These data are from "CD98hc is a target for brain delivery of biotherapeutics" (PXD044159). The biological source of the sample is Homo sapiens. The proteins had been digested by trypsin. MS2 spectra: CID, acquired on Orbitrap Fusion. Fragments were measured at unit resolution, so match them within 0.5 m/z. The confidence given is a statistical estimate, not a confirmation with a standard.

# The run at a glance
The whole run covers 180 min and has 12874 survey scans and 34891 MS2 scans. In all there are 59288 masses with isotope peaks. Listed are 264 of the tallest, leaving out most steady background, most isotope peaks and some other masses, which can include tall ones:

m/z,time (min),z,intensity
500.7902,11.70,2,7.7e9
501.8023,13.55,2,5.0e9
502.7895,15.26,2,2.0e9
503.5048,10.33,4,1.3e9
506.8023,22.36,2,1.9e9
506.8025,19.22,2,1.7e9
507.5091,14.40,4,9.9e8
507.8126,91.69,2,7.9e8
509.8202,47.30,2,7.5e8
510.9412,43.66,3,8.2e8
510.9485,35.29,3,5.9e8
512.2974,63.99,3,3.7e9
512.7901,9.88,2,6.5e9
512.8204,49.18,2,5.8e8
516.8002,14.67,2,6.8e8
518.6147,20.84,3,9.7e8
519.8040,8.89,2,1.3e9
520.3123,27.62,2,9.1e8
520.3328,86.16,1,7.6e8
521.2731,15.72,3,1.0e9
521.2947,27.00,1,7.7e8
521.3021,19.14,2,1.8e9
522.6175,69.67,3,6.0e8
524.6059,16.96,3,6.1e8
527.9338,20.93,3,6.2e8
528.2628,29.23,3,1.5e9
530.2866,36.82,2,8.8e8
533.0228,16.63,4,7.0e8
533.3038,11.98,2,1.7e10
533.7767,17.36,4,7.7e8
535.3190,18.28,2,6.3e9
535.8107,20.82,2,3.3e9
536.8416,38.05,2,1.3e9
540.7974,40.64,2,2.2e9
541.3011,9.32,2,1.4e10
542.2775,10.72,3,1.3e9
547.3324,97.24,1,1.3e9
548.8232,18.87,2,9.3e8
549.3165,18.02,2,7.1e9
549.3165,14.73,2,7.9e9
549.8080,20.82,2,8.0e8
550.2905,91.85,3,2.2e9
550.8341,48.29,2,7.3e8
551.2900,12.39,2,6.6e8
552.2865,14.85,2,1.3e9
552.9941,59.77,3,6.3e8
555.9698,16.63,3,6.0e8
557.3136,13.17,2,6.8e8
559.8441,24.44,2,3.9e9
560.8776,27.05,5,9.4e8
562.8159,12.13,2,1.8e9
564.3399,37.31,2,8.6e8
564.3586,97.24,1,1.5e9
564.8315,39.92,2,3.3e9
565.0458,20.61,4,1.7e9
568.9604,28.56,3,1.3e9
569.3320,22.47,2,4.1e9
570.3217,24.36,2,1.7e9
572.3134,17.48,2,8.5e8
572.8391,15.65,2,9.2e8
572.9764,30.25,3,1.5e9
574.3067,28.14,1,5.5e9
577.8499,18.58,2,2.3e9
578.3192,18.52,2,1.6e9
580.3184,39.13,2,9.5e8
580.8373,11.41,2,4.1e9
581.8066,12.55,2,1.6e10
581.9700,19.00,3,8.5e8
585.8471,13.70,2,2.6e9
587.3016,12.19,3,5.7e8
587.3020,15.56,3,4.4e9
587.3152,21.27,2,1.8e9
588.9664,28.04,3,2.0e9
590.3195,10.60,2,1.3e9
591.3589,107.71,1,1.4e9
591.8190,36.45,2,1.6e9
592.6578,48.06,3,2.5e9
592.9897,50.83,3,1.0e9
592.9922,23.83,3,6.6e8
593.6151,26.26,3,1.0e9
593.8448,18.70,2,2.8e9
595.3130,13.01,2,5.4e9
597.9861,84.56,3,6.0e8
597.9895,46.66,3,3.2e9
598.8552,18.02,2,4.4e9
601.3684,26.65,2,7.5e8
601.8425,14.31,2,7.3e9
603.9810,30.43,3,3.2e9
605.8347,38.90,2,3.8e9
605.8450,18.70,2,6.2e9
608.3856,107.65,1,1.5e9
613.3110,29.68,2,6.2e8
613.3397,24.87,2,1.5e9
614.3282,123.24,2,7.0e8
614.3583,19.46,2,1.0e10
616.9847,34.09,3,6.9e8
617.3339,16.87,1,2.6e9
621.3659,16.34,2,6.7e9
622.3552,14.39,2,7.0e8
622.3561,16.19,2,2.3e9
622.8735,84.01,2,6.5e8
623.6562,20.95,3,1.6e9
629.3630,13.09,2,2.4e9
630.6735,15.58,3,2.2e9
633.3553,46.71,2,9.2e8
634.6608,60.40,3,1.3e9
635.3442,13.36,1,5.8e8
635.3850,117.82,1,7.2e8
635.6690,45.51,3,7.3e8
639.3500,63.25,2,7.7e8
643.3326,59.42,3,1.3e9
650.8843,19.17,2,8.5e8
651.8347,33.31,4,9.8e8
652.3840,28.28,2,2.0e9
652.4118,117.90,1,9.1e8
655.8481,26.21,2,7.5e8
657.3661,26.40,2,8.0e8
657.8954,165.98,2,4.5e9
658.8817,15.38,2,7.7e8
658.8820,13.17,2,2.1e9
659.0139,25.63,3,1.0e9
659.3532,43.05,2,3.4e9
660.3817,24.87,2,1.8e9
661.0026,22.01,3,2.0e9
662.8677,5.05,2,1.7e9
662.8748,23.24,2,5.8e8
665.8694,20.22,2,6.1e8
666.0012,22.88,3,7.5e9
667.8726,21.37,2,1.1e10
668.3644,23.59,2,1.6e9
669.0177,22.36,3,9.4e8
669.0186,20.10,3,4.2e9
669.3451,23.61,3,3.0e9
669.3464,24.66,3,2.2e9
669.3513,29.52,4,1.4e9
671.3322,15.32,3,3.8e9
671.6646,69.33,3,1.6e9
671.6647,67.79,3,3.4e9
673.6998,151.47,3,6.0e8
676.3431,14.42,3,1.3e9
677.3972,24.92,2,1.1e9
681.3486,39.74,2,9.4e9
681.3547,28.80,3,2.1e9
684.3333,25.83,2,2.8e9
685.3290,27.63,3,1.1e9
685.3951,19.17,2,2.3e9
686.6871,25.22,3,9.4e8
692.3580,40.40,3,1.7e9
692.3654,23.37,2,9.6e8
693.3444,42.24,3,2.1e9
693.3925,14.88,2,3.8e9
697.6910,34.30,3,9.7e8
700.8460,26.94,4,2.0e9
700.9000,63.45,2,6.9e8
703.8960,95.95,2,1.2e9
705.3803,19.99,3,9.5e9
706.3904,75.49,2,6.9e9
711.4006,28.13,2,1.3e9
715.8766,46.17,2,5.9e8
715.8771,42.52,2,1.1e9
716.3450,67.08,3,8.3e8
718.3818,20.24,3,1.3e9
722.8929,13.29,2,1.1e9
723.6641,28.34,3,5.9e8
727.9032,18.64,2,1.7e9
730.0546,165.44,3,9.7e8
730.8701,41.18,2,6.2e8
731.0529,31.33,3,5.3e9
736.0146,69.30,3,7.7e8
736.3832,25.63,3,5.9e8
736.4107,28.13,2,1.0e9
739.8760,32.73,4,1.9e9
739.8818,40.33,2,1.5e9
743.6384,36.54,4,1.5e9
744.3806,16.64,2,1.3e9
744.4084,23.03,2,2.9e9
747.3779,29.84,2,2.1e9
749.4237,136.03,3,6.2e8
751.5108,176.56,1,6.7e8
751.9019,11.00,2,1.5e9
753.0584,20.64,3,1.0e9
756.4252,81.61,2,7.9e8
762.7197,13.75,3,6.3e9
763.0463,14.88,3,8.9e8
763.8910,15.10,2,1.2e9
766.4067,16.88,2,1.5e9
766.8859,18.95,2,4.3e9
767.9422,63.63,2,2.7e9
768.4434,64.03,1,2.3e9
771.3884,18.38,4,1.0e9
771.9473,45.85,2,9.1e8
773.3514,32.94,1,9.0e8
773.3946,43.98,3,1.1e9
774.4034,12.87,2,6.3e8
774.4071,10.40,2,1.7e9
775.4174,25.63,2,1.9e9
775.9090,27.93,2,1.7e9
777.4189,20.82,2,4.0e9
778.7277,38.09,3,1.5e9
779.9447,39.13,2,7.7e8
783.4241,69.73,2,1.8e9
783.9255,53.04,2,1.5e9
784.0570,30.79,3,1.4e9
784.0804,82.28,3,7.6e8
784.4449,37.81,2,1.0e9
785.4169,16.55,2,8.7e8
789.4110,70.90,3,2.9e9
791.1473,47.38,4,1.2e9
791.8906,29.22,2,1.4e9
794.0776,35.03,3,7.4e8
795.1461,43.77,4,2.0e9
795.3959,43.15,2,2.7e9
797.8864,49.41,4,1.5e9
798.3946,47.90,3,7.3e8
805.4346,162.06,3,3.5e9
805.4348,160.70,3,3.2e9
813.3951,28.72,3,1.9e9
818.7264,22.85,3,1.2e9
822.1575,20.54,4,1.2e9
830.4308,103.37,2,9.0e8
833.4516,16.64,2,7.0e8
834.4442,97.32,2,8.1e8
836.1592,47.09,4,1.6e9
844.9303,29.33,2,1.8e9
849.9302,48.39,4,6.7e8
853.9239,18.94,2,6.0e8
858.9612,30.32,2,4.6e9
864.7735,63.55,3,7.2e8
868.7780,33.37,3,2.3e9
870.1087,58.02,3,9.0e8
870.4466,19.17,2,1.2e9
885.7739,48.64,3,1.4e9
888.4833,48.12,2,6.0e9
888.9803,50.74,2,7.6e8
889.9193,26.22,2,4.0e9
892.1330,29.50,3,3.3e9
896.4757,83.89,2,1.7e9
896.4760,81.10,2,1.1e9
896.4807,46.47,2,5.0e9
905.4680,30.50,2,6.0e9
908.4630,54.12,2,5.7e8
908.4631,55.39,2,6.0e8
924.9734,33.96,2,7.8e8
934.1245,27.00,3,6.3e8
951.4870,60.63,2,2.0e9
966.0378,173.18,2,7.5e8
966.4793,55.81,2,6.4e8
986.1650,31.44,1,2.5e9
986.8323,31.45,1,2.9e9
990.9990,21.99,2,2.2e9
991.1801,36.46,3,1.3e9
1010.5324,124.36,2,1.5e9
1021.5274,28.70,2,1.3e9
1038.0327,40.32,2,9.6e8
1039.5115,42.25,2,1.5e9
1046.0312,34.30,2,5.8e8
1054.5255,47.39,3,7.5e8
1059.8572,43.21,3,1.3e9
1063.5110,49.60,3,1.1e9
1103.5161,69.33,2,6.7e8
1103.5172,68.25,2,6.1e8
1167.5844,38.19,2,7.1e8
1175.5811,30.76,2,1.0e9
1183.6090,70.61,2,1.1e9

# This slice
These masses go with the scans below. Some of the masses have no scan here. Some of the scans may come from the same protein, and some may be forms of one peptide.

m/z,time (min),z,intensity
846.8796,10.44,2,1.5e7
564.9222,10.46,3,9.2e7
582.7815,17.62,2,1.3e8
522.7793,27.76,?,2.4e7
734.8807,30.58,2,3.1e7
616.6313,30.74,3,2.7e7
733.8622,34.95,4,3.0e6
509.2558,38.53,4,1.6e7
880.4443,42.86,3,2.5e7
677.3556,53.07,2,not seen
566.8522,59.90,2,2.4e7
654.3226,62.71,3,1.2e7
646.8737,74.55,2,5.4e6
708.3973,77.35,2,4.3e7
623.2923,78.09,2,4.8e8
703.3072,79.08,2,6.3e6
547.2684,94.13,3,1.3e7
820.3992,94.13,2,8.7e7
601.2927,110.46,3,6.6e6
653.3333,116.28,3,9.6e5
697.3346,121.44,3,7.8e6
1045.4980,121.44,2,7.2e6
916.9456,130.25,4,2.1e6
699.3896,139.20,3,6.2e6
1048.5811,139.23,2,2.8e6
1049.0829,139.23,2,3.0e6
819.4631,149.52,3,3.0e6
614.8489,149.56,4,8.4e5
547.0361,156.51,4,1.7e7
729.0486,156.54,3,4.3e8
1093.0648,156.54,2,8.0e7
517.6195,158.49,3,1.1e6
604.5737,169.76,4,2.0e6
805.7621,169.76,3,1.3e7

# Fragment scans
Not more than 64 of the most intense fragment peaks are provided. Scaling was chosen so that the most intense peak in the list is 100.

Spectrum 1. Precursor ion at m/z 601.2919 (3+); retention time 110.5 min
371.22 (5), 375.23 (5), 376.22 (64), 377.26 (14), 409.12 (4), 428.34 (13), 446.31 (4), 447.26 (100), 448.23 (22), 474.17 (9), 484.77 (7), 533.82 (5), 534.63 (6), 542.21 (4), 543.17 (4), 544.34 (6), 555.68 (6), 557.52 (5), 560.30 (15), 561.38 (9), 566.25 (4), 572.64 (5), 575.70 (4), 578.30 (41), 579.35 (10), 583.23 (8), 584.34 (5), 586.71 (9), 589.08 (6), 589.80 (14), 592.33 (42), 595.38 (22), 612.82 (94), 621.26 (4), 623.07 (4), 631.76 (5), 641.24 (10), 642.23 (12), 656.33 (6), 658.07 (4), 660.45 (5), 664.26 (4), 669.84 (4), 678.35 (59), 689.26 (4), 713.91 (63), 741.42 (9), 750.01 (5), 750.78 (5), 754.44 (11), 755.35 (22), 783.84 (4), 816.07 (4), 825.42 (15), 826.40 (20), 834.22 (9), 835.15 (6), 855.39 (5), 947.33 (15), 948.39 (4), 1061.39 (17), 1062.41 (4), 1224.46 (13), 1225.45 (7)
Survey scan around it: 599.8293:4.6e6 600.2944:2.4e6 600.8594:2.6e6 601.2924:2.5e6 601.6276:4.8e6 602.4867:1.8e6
Peptide matches: {"NC[Carbamidomethyl]ETDTLINYMAK[TMT6plex]": "99%"}
What each peak is: 371.22 = y4^2+ | 376.22 = y1 | 377.26 = y1 M+1 | 428.34 = y5^2+ | 447.26 = y2 | 448.23 = y2 M+1 | 474.17 = b8^2+ | 484.77 = y6^2+ | 560.30 = y3-18 | 578.30 = y3 | 579.35 = y3 M+1 | 592.33 = y8^2+ | 595.38 = precursor-18^3+ | 612.82 = b10^2+ | 678.35 = b11^2+ | 713.91 = b12^2+ | 741.42 = y4 | 755.35 = y11-18^2+ | 834.22 = b7 | 835.15 = b7 M+1 | 855.39 = y5 | 947.33 = b8 | 948.39 = b8 M+1 | 1061.39 = b9 | 1062.41 = b9 M+1 | 1224.46 = b10 | 1225.45 = b10 M+1

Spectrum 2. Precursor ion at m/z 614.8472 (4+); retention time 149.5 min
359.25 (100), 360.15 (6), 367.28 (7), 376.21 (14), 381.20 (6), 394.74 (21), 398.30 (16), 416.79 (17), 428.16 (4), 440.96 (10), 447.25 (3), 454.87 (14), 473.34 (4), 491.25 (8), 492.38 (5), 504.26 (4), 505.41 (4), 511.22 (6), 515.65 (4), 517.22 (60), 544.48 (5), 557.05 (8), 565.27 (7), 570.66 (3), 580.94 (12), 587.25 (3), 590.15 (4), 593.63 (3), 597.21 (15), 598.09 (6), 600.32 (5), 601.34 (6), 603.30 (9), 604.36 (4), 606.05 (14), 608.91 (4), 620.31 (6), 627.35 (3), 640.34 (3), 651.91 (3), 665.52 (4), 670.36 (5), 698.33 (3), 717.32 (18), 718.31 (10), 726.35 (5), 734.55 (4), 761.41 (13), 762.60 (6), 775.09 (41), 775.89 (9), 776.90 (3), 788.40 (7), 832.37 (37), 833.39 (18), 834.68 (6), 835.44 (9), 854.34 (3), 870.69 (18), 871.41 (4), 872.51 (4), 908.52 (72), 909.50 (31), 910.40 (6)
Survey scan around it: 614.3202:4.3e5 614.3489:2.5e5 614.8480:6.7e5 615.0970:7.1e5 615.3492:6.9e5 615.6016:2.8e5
Peptide matches: {"[TMT6plex]-IEEPPIPPLEQPVAPEDK[TMT6plex]": "99%"}
What each peak is: 359.25 = y4^2+ or y1-17 | 376.21 = y1 | 394.74 = y5^2+ | 398.30 = b5^2+ | 454.87 = b6^2+ | 491.25 = y2 | 601.34 = b3 | 603.30 = y3-17 | 604.36 = y3-17 M+1 | 620.31 = y3 | 698.33 = b4 | 717.32 = y4 | 718.31 = y4 M+1 | 775.09 = y12^2+ | 788.40 = y5 | 835.44 = b13^2+ | 870.69 = b14^2+ | 908.52 = b6 | 909.50 = b6 M+1

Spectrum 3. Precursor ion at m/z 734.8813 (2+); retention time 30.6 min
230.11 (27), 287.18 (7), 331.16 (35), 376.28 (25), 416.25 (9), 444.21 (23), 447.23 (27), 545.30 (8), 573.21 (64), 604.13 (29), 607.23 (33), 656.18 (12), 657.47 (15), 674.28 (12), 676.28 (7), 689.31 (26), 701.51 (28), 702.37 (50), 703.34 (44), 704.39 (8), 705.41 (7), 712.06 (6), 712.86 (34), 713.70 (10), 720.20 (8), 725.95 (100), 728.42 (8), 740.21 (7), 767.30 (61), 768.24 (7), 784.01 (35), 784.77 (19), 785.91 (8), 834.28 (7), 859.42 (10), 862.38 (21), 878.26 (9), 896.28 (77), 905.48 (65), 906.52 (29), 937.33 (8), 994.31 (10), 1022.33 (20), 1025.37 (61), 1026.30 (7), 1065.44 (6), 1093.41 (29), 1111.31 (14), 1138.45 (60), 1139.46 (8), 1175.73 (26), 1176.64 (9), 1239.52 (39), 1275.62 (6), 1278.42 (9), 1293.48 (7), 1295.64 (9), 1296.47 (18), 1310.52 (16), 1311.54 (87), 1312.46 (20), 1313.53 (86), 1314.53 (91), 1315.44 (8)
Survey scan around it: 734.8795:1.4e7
Peptide matches: {"[TMT6plex]-TLEEC[Carbamidomethyl]C[Carbamidomethyl]AK[TMT6plex]": "99%"}
What each peak is: 331.16 = b1 | 376.28 = y1 | 416.25 = a2 | 444.21 = b2 | 447.23 = y2 | 545.30 = a3 | 573.21 = b3 | 607.23 = y3 | 674.28 = a4 | 702.37 = b4 | 725.95 = precursor-18^2+ | 767.30 = y4 | 768.24 = y4 M+1 | 834.28 = a5 | 862.38 = b5 | 878.26 = y5-18 | 896.28 = y5 | 1022.33 = b6 | 1025.37 = y6 | 1026.30 = y6 M+1 | 1065.44 = a7 | 1093.41 = b7 | 1138.45 = y7 | 1139.46 = y7 M+1

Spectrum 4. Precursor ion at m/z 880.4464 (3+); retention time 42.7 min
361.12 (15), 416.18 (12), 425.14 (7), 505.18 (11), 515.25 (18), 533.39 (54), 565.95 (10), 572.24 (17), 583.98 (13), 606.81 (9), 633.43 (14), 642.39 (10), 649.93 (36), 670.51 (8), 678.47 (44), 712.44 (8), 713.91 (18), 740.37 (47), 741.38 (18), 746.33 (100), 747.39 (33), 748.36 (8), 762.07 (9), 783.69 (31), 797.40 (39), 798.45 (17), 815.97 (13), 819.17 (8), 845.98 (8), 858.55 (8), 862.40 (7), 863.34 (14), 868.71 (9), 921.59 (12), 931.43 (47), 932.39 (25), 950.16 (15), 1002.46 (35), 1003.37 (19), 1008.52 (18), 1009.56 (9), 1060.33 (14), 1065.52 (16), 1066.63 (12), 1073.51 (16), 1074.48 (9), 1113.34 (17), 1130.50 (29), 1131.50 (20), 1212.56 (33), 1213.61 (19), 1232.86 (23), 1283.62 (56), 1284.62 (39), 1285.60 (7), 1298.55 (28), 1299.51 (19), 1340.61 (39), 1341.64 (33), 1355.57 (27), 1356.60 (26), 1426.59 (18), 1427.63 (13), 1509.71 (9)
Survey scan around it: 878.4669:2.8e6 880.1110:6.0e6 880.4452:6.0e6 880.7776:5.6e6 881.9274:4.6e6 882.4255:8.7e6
Peptide matches: {"[TMT6plex]-TLAHSPATSSTHSEEGAEAIRTR selected as M+1": "35%"}
What each peak is: 416.18 = a2 | 515.25 = b3 | 633.43 = b11-18^2+ | 642.39 = b11^2+ | 678.47 = y12^2+ | 815.97 = y15^2+ | 819.17 = b14^2+ | 1002.46 = y9 | 1003.37 = y9 M+1 | 1008.52 = b8 | 1009.56 = b8 M+1 | 1232.86 = b22^2+ | 1283.62 = b11 | 1284.62 = b11 M+1 | 1355.57 = y12 | 1356.60 = y12 M+1

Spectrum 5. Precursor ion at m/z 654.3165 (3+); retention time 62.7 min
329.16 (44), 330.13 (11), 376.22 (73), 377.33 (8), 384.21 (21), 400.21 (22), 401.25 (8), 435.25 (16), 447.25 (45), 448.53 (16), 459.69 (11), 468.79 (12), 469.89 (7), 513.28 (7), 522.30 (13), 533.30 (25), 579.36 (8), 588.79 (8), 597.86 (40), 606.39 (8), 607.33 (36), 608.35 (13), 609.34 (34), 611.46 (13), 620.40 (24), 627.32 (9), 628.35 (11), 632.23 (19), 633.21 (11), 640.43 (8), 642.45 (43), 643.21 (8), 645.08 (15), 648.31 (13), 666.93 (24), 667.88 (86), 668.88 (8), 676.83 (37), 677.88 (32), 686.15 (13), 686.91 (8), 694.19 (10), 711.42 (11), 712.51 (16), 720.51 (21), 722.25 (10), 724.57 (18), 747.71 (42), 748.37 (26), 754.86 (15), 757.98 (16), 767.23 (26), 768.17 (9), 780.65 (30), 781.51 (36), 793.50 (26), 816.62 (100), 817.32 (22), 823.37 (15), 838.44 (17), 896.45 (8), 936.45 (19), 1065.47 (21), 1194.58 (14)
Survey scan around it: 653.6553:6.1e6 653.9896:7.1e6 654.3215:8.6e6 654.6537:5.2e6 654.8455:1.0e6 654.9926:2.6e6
Against scan 3, this peptide measures about 492.18 Da heavier. Recurring here: that scan's y1, y2, y3, y4 and y5. Moved by the same mass: that scan's b1 to 823.37 (b5 here), b2 to 936.45 (b6 here), b3 to 1065.47 (b7 here), b4 to 1194.58 (b8 here).
Peptide matches: {"[TMT6plex]-EYEATLEEC[Carbamidomethyl]C[Carbamidomethyl]AK[TMT6plex]": "99%"}
What each peak is: 376.22 = y1 | 377.33 = y1 M+1 | 384.21 = y4^2+ | 447.25 = y2 | 459.69 = b6-18^2+ | 468.79 = b6^2+ | 513.28 = y6^2+ | 522.30 = b2 | 533.30 = b7^2+ | 588.79 = b8-18^2+ | 597.86 = b8^2+ | 607.33 = y3 | 608.35 = y3 M+1 | 620.40 = y8^2+ | 648.31 = precursor-18^3+ | 711.42 = y10-18^2+ | 720.51 = y10^2+ | 722.25 = b4 | 757.98 = b10^2+ | 767.23 = y4 | 768.17 = y4 M+1 | 793.50 = b11^2+ or y11-17^2+ | 823.37 = b5 | 896.45 = y5 | 936.45 = b6 | 1065.47 = b7 | 1194.58 = b8

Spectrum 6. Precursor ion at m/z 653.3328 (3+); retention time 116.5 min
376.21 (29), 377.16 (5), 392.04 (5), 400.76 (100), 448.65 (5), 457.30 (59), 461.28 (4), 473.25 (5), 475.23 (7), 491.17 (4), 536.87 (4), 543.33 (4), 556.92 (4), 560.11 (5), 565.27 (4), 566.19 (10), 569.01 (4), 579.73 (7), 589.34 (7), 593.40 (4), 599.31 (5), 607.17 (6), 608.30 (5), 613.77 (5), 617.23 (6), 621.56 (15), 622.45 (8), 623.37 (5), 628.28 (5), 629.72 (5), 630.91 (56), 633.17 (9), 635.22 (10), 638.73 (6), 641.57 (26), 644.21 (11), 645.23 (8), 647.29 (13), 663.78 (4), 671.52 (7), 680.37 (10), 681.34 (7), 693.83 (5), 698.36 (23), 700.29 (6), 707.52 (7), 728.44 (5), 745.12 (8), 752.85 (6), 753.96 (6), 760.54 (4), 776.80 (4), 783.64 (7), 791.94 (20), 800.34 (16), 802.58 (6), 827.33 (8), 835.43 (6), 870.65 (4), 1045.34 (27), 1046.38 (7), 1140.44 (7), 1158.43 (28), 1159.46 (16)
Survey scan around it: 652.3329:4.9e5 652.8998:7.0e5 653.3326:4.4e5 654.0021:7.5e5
Peptide matches: no peptide assigned

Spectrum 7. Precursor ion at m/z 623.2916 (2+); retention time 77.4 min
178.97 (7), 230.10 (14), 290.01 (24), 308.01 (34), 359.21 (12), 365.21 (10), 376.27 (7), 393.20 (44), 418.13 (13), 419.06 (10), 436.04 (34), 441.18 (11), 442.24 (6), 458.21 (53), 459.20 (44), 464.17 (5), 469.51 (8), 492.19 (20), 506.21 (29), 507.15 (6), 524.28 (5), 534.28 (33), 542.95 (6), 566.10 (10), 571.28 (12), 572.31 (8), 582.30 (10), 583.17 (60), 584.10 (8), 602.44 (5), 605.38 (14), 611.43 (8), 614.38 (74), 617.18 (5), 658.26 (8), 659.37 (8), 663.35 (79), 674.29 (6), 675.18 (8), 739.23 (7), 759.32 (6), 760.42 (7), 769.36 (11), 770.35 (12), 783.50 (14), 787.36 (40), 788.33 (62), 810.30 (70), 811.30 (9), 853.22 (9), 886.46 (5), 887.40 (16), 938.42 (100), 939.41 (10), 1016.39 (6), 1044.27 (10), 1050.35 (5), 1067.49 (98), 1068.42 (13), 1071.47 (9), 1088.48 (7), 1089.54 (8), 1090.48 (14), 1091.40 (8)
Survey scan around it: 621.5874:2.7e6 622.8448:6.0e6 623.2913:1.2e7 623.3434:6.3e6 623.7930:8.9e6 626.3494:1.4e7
Peptide matches: {"[TMT6plex]-YNGVFQEC[Carbamidomethyl]": "99%"}
What each peak is: 178.97 = y1 | 290.01 = y2-18 | 308.01 = y2 | 365.21 = a1 | 393.20 = b1 | 418.13 = y3-18 | 436.04 = y3 | 566.10 = y4-17 | 583.17 = y4 | 584.10 = y4 M+1 | 614.38 = precursor-18^2+ | 663.35 = b4 | 739.23 = y6 | 810.30 = b5 | 811.30 = b5 M+1 | 853.22 = y7 | 938.42 = b6 | 939.41 = b6 M+1 | 1067.49 = b7 | 1068.42 = b7 M+1

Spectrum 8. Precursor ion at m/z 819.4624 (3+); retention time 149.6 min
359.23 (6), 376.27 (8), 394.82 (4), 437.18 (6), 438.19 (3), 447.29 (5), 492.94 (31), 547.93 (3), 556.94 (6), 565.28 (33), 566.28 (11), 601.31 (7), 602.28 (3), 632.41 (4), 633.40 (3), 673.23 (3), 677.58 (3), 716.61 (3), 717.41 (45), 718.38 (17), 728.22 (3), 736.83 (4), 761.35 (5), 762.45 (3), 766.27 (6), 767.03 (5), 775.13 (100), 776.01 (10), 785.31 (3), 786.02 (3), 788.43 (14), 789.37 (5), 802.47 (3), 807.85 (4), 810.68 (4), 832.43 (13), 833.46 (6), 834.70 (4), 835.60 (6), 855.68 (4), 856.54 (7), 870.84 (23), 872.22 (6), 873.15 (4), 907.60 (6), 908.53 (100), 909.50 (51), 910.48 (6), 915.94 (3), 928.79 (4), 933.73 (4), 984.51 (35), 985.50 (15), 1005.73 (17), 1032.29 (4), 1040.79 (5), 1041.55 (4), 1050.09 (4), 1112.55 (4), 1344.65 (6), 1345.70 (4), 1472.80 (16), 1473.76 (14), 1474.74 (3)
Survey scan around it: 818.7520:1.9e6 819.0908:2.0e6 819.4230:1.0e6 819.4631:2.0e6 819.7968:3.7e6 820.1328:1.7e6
The same neutral mass as scan 2, in a different charge state and at about the same time. Recurring here: that scan's b3, b6, y1, y4, y5, y5^2+ and y12^2+.
Peptide matches: {"[TMT6plex]-IEEPPIPPLEQPVAPEDK[TMT6plex]": "99%"}
What each peak is: 376.27 = y1 | 394.82 = y5^2+ | 492.94 = y7^2+ | 556.94 = y8^2+ | 601.31 = b3 | 717.41 = y4 | 718.38 = y4 M+1 | 775.13 = y12^2+ | 788.43 = y5 | 789.37 = y5 M+1 | 870.84 = b14^2+ or y14-18^2+ | 908.53 = b6 | 909.50 = b6 M+1 | 984.51 = y7 | 985.50 = y7 M+1 | 1005.73 = b7 | 1112.55 = y8 | 1344.65 = b10 | 1345.70 = b10 M+1 | 1472.80 = b11 | 1473.76 = b11 M+1

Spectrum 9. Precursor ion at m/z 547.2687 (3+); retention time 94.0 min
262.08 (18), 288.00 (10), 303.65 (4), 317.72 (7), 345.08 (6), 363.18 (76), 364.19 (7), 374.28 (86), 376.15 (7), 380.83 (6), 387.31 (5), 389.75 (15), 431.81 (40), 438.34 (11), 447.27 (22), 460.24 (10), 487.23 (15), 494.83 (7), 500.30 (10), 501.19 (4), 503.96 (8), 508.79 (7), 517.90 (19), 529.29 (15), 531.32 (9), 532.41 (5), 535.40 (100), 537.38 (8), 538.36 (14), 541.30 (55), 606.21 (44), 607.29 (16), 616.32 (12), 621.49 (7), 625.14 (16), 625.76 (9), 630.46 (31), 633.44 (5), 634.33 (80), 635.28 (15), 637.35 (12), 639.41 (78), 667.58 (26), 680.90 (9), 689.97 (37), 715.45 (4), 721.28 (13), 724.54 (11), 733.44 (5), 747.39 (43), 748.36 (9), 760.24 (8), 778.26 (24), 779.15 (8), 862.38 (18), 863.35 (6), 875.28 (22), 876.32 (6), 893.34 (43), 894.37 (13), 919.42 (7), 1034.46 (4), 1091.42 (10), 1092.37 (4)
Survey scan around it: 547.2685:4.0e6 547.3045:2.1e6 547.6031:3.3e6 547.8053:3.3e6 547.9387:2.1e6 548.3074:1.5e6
Peptide matches: {"[TMT6plex]-EQFLDGDGWTSR": "99%"}
What each peak is: 262.08 = y2 | 303.65 = y5^2+ | 345.08 = y3-18 | 363.18 = y3 | 364.19 = y3 M+1 | 374.28 = b4^2+ | 380.83 = y7-18^2+ | 389.75 = y7^2+ | 431.81 = b5^2+ | 438.34 = y8-18^2+ | 447.27 = y8^2+ | 460.24 = b6^2+ | 487.23 = b2 | 494.83 = y9-18^2+ | 503.96 = y9^2+ | 508.79 = b7-18^2+ | 517.90 = b7^2+ | 531.32 = y4-18 | 537.38 = b8-18^2+ | 541.30 = precursor-18^3+ | 606.21 = y5 | 607.29 = y5 M+1 | 616.32 = b3-18 | 630.46 = b9-18^2+ | 634.33 = b3 | 635.28 = b3 M+1 | 639.41 = b9^2+ | 680.90 = b10-18^2+ | 689.97 = b10^2+ | 721.28 = y6 | 724.54 = b11-18^2+ | 733.44 = b11^2+ | 747.39 = b4 | 748.36 = b4 M+1 | 778.26 = y7 | 779.15 = y7 M+1 | 862.38 = b5 | 863.35 = b5 M+1 | 875.28 = y8-18 | 893.34 = y8 | 894.37 = y8 M+1 | 919.42 = b6 | 1034.46 = b7 | 1091.42 = b8 | 1092.37 = b8 M+1

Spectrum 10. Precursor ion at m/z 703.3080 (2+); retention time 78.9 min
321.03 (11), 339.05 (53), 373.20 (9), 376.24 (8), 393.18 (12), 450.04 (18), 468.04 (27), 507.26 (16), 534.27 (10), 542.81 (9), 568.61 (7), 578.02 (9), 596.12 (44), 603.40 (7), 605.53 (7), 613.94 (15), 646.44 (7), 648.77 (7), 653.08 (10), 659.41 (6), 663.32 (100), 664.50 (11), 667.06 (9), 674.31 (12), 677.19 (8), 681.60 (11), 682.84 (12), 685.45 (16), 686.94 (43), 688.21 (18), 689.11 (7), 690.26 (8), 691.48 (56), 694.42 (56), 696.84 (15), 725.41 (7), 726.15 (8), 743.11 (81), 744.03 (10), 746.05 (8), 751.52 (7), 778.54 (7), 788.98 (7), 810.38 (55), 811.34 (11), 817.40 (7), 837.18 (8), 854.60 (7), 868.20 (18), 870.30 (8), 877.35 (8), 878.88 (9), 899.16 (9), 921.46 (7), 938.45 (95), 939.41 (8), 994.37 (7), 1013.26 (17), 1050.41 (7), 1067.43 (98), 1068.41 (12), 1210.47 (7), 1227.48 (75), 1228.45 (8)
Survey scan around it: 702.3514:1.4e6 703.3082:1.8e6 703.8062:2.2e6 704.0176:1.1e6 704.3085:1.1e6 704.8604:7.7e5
Relative to scan 7, this peptide measures about 160.03 Da heavier. Shared peaks include scan 7's b1, b4, b5, b6 and b7. Moved by the same mass: scan 7's y1 to 339.05 (y2 here), y2 to 468.04 (y3 here), y3 to 596.12 (y4 here), y4 to 743.11 (y5 here), y6 to 899.16 (y7 here).
Peptide matches: {"[TMT6plex]-YNGVFQEC[Carbamidomethyl]C[Carbamidomethyl]": "99%"}
What each peak is: 321.03 = y2-18 | 339.05 = y2 | 393.18 = b1 | 450.04 = y3-18 | 468.04 = y3 | 507.26 = b2 | 596.12 = y4 | 663.32 = b4 | 664.50 = b4 M+1 | 694.42 = precursor-18^2+ | 726.15 = y5-17 | 743.11 = y5 | 744.03 = y5 M+1 | 810.38 = b5 | 811.34 = b5 M+1 | 899.16 = y7 | 921.46 = b6-17 | 938.45 = b6 | 939.41 = b6 M+1 | 1013.26 = y8 | 1050.41 = b7-17 | 1067.43 = b7 | 1068.41 = b7 M+1 | 1210.47 = b8-17 | 1227.48 = b8 | 1228.45 = b8 M+1

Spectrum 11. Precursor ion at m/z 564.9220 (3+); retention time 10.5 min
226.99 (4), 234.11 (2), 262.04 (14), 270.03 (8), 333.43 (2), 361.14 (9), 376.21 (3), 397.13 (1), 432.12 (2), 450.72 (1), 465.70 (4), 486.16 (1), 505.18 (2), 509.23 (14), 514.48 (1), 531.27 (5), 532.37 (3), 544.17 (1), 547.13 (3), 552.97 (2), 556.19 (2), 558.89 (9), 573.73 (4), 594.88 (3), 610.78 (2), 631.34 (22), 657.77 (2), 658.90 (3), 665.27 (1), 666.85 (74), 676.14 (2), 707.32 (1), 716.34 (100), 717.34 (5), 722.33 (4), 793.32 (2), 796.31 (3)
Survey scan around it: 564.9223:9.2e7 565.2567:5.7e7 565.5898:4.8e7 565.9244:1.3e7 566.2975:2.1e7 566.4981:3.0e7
Peptide matches: {"TC[Carbamidomethyl]VADESHAGC[Carbamidomethyl]EK[TMT6plex]": "99%"}
What each peak is: 262.04 = b2 | 361.14 = b3 | 376.21 = y1 | 432.12 = b4 | 465.70 = y6^2+ | 505.18 = y2 | 509.23 = y7^2+ | 547.13 = b5 | 558.89 = precursor-18^3+ | 573.73 = y8^2+ | 594.88 = b11^2+ | 631.34 = y9^2+ | 666.85 = y10^2+ | 716.34 = y11^2+ | 722.33 = y4 | 796.31 = y12^2+

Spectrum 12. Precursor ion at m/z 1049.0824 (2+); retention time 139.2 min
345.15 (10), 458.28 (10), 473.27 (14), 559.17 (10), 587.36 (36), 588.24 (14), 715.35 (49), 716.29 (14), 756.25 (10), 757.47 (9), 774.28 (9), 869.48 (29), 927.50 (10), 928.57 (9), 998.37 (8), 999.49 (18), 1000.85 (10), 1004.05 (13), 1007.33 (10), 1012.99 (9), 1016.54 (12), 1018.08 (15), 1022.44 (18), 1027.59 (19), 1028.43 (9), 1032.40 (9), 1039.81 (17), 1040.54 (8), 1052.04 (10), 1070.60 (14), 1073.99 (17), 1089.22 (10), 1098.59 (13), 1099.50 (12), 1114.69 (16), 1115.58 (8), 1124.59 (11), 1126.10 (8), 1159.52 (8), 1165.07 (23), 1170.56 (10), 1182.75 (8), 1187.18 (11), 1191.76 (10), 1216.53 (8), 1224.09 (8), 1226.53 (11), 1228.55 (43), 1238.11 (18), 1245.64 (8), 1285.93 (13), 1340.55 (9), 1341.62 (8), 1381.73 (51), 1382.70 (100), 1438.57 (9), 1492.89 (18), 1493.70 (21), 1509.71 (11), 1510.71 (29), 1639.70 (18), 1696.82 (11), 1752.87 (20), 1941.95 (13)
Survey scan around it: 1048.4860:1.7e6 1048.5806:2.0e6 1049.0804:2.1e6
Peptide matches: no reliable match

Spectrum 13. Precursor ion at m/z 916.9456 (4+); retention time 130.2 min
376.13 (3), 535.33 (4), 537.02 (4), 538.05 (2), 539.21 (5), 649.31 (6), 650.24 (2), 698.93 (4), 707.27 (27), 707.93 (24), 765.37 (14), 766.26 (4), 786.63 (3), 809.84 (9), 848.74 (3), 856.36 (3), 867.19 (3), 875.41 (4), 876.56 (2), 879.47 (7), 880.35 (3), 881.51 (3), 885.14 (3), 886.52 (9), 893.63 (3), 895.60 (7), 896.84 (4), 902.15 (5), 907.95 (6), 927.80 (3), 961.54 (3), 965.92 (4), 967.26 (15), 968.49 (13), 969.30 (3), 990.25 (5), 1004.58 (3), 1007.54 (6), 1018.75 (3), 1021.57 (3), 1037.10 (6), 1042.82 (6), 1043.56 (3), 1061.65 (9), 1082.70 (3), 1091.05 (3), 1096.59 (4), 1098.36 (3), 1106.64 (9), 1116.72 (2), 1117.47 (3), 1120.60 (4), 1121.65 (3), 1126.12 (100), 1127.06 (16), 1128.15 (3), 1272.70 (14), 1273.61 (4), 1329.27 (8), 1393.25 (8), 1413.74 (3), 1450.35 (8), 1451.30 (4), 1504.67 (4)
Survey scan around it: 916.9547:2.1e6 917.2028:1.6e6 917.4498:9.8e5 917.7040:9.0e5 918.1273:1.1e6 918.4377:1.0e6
Peptide matches: {"[TMT6plex]-K[TMT6plex]PEDWDEEM[Oxidation]DGEWEPPVIQNPEYK[TMT6plex] selected as M+1": "85%"}
What each peak is: 376.13 = y1 | 539.21 = y2 | 707.27 = y10^2+ | 765.37 = y4 | 766.26 = y4 M+1 | 875.41 = b10^2+ | 879.47 = y5 | 880.35 = y5 M+1 | 1007.54 = y6 | 1061.65 = b13^2+ | 1096.59 = b5-18 | 1120.60 = y7 | 1121.65 = y7 M+1 | 1126.12 = b14^2+ | 1272.70 = b17^2+ | 1329.27 = b18^2+ | 1393.25 = b19^2+ | 1413.74 = y10 | 1450.35 = b20^2+

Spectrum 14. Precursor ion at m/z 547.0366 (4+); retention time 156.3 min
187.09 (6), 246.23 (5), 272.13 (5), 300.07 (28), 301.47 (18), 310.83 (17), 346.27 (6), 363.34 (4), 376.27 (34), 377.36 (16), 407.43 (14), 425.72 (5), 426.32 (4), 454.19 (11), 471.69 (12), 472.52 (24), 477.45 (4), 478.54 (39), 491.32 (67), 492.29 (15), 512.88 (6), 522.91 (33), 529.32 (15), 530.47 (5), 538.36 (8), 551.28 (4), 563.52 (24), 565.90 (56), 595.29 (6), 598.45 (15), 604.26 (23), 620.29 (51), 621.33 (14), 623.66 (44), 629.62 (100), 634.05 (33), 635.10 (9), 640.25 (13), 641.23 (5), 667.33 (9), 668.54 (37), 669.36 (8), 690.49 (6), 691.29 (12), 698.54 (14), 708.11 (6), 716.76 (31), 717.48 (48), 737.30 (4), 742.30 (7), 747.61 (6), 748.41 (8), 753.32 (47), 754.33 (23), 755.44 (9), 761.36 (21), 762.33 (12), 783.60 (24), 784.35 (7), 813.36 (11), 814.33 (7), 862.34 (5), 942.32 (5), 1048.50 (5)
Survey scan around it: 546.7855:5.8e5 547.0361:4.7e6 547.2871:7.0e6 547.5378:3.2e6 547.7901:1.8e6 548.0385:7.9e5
Peptide matches: {"DAIPENLPPLTADFAEDK[TMT6plex]": "99%"}
What each peak is: 187.09 = b2 | 246.23 = y2^2+ | 272.13 = a3 | 300.07 = b3 | 310.83 = y3^2+ | 346.27 = y4^2+ | 376.27 = y1 | 491.32 = y2 | 492.29 = y2 M+1 | 512.88 = y7^2+ | 563.52 = y8^2+ | 620.29 = y3 | 621.33 = y3 M+1 | 640.25 = b6 | 641.23 = b6 M+1 | 668.54 = y10^2+ | 691.29 = y4 | 716.76 = y11^2+ | 753.32 = b7 | 754.33 = b7 M+1 | 783.60 = b15^2+

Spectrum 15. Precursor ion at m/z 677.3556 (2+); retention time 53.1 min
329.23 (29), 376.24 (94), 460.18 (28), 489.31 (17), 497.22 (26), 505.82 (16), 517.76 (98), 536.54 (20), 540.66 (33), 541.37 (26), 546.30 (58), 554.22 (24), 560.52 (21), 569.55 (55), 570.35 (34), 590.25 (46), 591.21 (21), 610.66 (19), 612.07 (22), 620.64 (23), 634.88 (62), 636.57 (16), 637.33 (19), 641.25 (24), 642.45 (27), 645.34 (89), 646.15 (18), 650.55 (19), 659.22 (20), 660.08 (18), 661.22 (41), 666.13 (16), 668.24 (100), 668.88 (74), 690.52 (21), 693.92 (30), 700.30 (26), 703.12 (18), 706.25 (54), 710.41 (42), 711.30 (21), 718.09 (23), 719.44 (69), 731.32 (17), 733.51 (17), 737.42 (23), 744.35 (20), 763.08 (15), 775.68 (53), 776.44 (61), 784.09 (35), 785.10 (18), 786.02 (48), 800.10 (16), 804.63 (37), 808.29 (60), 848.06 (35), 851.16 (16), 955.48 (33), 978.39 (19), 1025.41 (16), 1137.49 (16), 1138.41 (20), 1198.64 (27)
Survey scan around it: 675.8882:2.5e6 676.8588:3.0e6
Peptide matches: {"IGNNFM[Oxidation]DGLK[TMT6plex]": "99%"}
What each peak is: 376.24 = y1 | 489.31 = y2 | 546.30 = y3 | 668.24 = precursor-18^2+ | 808.29 = b7 or y5 | 955.48 = y6 | 978.39 = b9

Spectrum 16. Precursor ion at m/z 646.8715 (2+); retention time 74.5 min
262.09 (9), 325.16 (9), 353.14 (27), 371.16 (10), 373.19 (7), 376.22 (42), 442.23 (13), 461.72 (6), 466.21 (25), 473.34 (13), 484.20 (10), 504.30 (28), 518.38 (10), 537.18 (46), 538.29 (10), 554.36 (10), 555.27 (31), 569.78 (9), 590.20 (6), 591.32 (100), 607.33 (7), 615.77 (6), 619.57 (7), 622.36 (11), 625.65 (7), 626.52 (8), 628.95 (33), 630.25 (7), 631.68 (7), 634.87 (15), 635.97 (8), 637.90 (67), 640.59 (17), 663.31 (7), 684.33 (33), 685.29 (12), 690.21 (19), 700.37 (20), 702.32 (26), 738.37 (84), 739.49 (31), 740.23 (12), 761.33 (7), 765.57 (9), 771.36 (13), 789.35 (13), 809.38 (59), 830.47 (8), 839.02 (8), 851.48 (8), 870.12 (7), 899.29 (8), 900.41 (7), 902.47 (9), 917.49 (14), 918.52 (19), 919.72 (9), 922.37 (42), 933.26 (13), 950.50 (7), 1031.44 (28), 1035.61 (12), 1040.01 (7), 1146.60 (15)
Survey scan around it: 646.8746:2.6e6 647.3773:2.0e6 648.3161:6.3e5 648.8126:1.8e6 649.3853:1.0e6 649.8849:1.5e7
Peptide matches: {"EQILAFSQK[TMT6plex]": "99%"}
What each peak is: 353.14 = b3-18 | 371.16 = b3 | 376.22 = y1 | 461.72 = y6^2+ | 466.21 = b4-18 | 484.20 = b4 | 504.30 = y2 | 518.38 = y7^2+ | 537.18 = b5-18 | 538.29 = b5-18 M+1 | 555.27 = b5 | 591.32 = y3 | 637.90 = precursor-18^2+ | 684.33 = b6-18 | 702.32 = b6 | 738.37 = y4 | 739.49 = y4 M+1 | 761.33 = a7 | 771.36 = b7-18 | 789.35 = b7 | 809.38 = y5 | 899.29 = b8-18 | 917.49 = b8 | 922.37 = y6 | 1035.61 = y7 | 1146.60 = y8-17

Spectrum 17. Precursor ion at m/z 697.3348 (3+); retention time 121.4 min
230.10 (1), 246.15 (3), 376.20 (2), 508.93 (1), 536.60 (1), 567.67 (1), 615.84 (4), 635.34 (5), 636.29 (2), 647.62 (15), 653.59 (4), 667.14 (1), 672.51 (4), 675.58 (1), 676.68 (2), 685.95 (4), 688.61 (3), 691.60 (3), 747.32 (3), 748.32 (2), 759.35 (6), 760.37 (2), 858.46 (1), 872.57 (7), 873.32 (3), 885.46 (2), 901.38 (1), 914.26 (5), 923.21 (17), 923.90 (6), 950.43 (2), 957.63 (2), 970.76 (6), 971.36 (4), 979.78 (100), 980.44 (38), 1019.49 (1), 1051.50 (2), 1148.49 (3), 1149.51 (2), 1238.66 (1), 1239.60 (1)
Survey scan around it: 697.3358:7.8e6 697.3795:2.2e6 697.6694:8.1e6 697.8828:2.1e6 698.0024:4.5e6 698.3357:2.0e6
Peptide matches: {"[TMT6plex]-QIFEPGLGMEHC[Carbamidomethyl]DTLN": "85%"}
What each peak is: 246.15 = y2 | 672.51 = y12^2+ | 691.60 = precursor-18^3+ | 747.32 = b4 | 748.32 = b4 M+1 | 759.35 = y6 | 760.37 = y6 M+1 | 872.57 = b13^2+ | 923.21 = b14^2+ | 979.78 = b15^2+ | 1019.49 = y8

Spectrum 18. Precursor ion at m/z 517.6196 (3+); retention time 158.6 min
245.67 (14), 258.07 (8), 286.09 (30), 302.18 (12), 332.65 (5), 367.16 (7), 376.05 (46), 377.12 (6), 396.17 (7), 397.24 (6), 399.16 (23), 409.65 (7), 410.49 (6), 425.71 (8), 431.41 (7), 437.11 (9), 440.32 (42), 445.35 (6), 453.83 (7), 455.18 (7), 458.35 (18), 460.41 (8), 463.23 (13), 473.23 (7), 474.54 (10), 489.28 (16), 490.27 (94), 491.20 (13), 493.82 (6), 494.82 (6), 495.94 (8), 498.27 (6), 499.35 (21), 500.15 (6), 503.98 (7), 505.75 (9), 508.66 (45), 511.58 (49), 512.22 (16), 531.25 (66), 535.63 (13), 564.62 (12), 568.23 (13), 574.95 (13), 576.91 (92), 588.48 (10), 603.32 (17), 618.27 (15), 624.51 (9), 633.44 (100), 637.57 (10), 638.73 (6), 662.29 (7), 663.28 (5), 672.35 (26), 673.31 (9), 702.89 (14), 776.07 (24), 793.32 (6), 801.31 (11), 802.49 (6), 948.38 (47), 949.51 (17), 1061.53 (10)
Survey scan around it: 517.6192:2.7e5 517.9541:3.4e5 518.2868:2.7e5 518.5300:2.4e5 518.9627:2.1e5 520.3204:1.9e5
Peptide matches: {"DGIILC[Carbamidomethyl]EFINK[TMT6plex]": "99%"}
What each peak is: 245.67 = y2^2+ | 258.07 = a3 | 286.09 = b3 | 302.18 = y3^2+ | 376.05 = y1 or y4^2+ | 399.16 = b4 | 440.32 = y5^2+ | 473.23 = y2-17 | 474.54 = b8^2+ | 490.27 = y2 | 491.20 = y2 M+1 | 511.58 = precursor-18^3+ | 512.22 = b5 | 531.25 = b9^2+ | 576.91 = y7^2+ | 588.48 = b10^2+ | 603.32 = y3 | 624.51 = y8-18^2+ | 633.44 = y8^2+ | 672.35 = b6 | 673.31 = b6 M+1 | 801.31 = b7 | 802.49 = b7 M+1 | 948.38 = b8 | 949.51 = b8 M+1 | 1061.53 = b9

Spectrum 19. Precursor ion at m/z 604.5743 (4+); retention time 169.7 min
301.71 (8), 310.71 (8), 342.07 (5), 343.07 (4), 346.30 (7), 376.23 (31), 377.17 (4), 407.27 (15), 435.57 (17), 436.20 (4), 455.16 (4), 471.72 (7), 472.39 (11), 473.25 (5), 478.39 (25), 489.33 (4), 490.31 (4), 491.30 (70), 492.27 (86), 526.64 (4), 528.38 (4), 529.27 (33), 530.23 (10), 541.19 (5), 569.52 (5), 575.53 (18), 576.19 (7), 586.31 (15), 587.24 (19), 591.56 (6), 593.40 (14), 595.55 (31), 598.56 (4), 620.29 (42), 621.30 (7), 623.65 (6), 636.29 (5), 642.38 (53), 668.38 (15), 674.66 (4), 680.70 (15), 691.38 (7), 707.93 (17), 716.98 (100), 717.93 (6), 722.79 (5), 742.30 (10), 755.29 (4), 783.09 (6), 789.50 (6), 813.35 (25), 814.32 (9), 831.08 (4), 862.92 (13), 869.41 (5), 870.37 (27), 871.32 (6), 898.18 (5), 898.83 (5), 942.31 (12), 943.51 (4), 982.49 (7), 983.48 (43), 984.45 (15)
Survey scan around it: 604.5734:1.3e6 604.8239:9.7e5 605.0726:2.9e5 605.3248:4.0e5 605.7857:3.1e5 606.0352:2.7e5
Relative to scan 14, the neutral mass is about 230.15 Da heavier. Recurring here: that scan's y1, y2, y3, y3^2+, y4, y10^2+ and y11^2+. Moved by the same mass: that scan's b6 to 870.37, b7 to 983.48.
Peptide matches: {"[TMT6plex]-DAIPEN[Deamidated]LPPLTADFAEDK[TMT6plex]": "95%"}
What each peak is: 310.71 = y3^2+ | 376.23 = y1 | 377.17 = y1 M+1 | 491.30 = y2 | 492.27 = b7^2+ | 529.27 = b3 | 530.23 = b3 M+1 | 620.29 = y3 | 621.30 = y3 M+1 | 668.38 = y10^2+ | 691.38 = y4 | 707.93 = y11-18^2+ | 716.98 = y11^2+ | 755.29 = b5 | 789.50 = b13^2+ | 831.08 = y13^2+ | 862.92 = b14^2+ | 870.37 = b6 | 871.32 = b6 M+1 | 983.48 = b7 | 984.45 = b7 M+1

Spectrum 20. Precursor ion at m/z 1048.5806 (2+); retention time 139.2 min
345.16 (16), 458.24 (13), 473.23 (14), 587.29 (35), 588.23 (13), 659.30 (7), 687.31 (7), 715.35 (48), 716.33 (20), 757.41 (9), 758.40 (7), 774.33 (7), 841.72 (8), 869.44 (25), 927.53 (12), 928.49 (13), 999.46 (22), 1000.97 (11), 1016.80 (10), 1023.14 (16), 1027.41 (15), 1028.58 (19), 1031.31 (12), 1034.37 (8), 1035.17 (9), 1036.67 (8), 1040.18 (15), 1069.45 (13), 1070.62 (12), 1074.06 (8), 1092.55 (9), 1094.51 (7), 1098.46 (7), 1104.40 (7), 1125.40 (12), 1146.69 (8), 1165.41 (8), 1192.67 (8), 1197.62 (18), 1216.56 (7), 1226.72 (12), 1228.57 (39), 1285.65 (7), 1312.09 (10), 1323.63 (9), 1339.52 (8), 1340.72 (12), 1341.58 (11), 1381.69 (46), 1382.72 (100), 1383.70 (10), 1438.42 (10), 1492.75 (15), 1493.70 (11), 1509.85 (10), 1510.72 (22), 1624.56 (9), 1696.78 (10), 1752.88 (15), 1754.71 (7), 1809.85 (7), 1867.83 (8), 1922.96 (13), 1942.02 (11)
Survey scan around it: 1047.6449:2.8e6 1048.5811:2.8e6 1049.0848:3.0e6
Peptide matches: {"[TMT6plex]-DLEQPSQAAGINLEIIR": "99%"}
What each peak is: 345.16 = b1 | 458.24 = b2 | 587.29 = b3 | 588.23 = b3 M+1 | 687.31 = a4 | 715.35 = b4 | 716.33 = b4 M+1 | 757.41 = y6 | 927.53 = y8 | 999.46 = a7 | 1027.41 = b7 | 1098.46 = b8 | 1197.62 = y11 | 1226.72 = b10 | 1339.52 = b11 | 1381.69 = y13 | 1492.75 = y14-17 | 1493.70 = y14-17 M+1 | 1509.85 = y14

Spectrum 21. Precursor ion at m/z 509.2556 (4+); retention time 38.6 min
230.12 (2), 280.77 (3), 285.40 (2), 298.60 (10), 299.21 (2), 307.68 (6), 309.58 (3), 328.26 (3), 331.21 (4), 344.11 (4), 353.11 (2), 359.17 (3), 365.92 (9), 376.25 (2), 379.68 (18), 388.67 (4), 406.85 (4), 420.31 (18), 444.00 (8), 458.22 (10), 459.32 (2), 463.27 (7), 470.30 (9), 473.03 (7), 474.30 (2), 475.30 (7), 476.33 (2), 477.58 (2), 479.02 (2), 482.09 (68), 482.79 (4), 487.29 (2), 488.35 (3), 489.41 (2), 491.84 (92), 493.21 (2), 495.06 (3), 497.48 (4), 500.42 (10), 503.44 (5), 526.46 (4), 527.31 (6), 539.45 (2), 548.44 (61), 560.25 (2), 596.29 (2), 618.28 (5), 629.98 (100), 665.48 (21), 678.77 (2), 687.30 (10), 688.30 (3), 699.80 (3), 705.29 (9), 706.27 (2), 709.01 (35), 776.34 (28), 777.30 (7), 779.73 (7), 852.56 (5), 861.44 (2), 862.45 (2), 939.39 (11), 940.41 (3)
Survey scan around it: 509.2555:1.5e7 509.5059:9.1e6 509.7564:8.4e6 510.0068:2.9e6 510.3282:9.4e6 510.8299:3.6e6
Peptide matches: {"[TMT6plex]-EVC[Carbamidomethyl]SAYLGLHDNDRR": "99%"}
What each peak is: 359.17 = b1 | 365.92 = y9^3+ | 420.31 = y10^3+ | 458.22 = b2 | 459.32 = b2 M+1 | 463.27 = y7^2+ | 470.30 = b6^2+ | 491.84 = y8^2+ | 548.44 = y9^2+ | 618.28 = b3 | 629.98 = y10^2+ | 665.48 = y11^2+ | 687.30 = b4-18 | 688.30 = b4-18 M+1 | 705.29 = b4 | 706.27 = b4 M+1 | 709.01 = y12^2+ | 776.34 = b5 | 777.30 = b5 M+1 | 852.56 = b13^2+ | 939.39 = b6 | 940.41 = b6 M+1

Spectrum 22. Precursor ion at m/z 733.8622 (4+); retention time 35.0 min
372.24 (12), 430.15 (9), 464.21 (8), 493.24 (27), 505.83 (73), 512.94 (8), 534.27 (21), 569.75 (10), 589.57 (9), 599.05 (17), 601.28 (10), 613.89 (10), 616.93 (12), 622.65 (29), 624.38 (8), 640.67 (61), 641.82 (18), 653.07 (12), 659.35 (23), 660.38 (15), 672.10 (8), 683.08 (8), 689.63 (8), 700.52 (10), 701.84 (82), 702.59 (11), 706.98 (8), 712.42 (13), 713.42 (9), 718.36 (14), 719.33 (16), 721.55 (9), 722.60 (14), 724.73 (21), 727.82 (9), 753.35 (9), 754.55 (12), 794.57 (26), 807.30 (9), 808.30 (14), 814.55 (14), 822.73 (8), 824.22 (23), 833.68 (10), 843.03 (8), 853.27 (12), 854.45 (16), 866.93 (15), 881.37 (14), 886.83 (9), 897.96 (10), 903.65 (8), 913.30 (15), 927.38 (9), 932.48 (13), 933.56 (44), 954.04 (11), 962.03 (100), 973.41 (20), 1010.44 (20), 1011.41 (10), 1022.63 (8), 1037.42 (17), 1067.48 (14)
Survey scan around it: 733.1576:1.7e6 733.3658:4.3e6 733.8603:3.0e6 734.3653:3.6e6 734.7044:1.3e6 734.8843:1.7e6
Peptide matches: {"[TMT6plex]-DWSFPYEYSYGLQGGMAFLDK[TMT6plex]": "90%"}
What each peak is: 505.83 = y7^2+ | 822.73 = y5 | 933.56 = b13^2+ | 962.03 = b14^2+ | 1010.44 = y7 | 1011.41 = y7 M+1 | 1067.48 = y8

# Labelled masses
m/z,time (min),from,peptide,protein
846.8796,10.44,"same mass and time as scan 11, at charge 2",TC[Carbamidomethyl]VADESHAGC[Carbamidomethyl]EK[TMT6plex],"ALB of Bos taurus, a contaminant"
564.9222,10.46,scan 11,TC[Carbamidomethyl]VADESHAGC[Carbamidomethyl]EK[TMT6plex],"ALB of Bos taurus, a contaminant"
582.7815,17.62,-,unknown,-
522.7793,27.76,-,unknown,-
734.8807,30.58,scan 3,[TMT6plex]-TLEEC[Carbamidomethyl]C[Carbamidomethyl]AK[TMT6plex],"ALB of Bos taurus, a contaminant"
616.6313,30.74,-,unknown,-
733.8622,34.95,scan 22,[TMT6plex]-DWSFPYEYSYGLQGGMAFLDK[TMT6plex],ATL3
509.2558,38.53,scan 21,[TMT6plex]-EVC[Carbamidomethyl]SAYLGLHDNDRR,LUC7L2 (or a close relative)
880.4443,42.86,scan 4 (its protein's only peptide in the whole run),[TMT6plex]-TLAHSPATSSTHSEEGAEAIRTR selected as M+1 (only a guess),"AP5Z1, if the peptide is right (rests on one peptide)"
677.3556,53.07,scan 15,IGNNFM[Oxidation]DGLK[TMT6plex],CNN1
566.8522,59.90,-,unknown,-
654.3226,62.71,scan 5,[TMT6plex]-EYEATLEEC[Carbamidomethyl]C[Carbamidomethyl]AK[TMT6plex],"ALB of Bos taurus, a contaminant"
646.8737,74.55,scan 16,EQILAFSQK[TMT6plex],CA4
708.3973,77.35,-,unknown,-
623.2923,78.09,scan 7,[TMT6plex]-YNGVFQEC[Carbamidomethyl],"ALB of Bos taurus, a contaminant"
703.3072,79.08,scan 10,[TMT6plex]-YNGVFQEC[Carbamidomethyl]C[Carbamidomethyl],"ALB of Bos taurus, a contaminant"
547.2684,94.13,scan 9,[TMT6plex]-EQFLDGDGWTSR,CALR
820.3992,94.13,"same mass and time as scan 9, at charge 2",[TMT6plex]-EQFLDGDGWTSR,CALR
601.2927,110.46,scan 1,NC[Carbamidomethyl]ETDTLINYMAK[TMT6plex],SEC24C
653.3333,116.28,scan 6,unknown,-
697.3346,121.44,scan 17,[TMT6plex]-QIFEPGLGMEHC[Carbamidomethyl]DTLN,CNN1
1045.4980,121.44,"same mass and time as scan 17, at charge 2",[TMT6plex]-QIFEPGLGMEHC[Carbamidomethyl]DTLN,CNN1
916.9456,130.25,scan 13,[TMT6plex]-K[TMT6plex]PEDWDEEM[Oxidation]DGEWEPPVIQNPEYK[TMT6plex] selected as M+1,CALR
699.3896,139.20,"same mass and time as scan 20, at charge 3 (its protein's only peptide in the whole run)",[TMT6plex]-DLEQPSQAAGINLEIIR,INF2 (rests on one peptide)
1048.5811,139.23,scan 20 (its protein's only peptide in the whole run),[TMT6plex]-DLEQPSQAAGINLEIIR,INF2 (rests on one peptide)
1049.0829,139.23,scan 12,unknown,-
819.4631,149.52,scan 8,[TMT6plex]-IEEPPIPPLEQPVAPEDK[TMT6plex],UBE2O
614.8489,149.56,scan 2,[TMT6plex]-IEEPPIPPLEQPVAPEDK[TMT6plex],UBE2O
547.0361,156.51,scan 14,DAIPENLPPLTADFAEDK[TMT6plex],"ALB of Bos taurus, a contaminant"
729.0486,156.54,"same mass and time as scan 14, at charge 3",DAIPENLPPLTADFAEDK[TMT6plex],"ALB of Bos taurus, a contaminant"
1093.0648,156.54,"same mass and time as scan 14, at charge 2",DAIPENLPPLTADFAEDK[TMT6plex],"ALB of Bos taurus, a contaminant"
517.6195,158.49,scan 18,DGIILC[Carbamidomethyl]EFINK[TMT6plex],CNN1
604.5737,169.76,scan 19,[TMT6plex]-DAIPEN[Deamidated]LPPLTADFAEDK[TMT6plex],"ALB of Bos taurus, a contaminant"
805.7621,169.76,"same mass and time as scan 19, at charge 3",[TMT6plex]-DAIPEN[Deamidated]LPPLTADFAEDK[TMT6plex],"ALB of Bos taurus, a contaminant"

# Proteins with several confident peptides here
- Scans 3, 5, 7, 10, 11, 14 and 19: 6 peptides of Albumin (ALB, P02769, Bos taurus), a common contaminant. These scans cover residues 76-88, 184-192, 319-336 and 375-386 of its 607 residues.
- Scans 9 and 13: 2 peptides of Calreticulin (CALR, P27797). These scans cover residues 25-36 and 249-272 of its 417 residues.
- Scans 15, 17 and 18: 3 peptides of Calponin-1 (CNN1, P51911). These scans cover residues 46-66 and 227-242 of its 297 residues.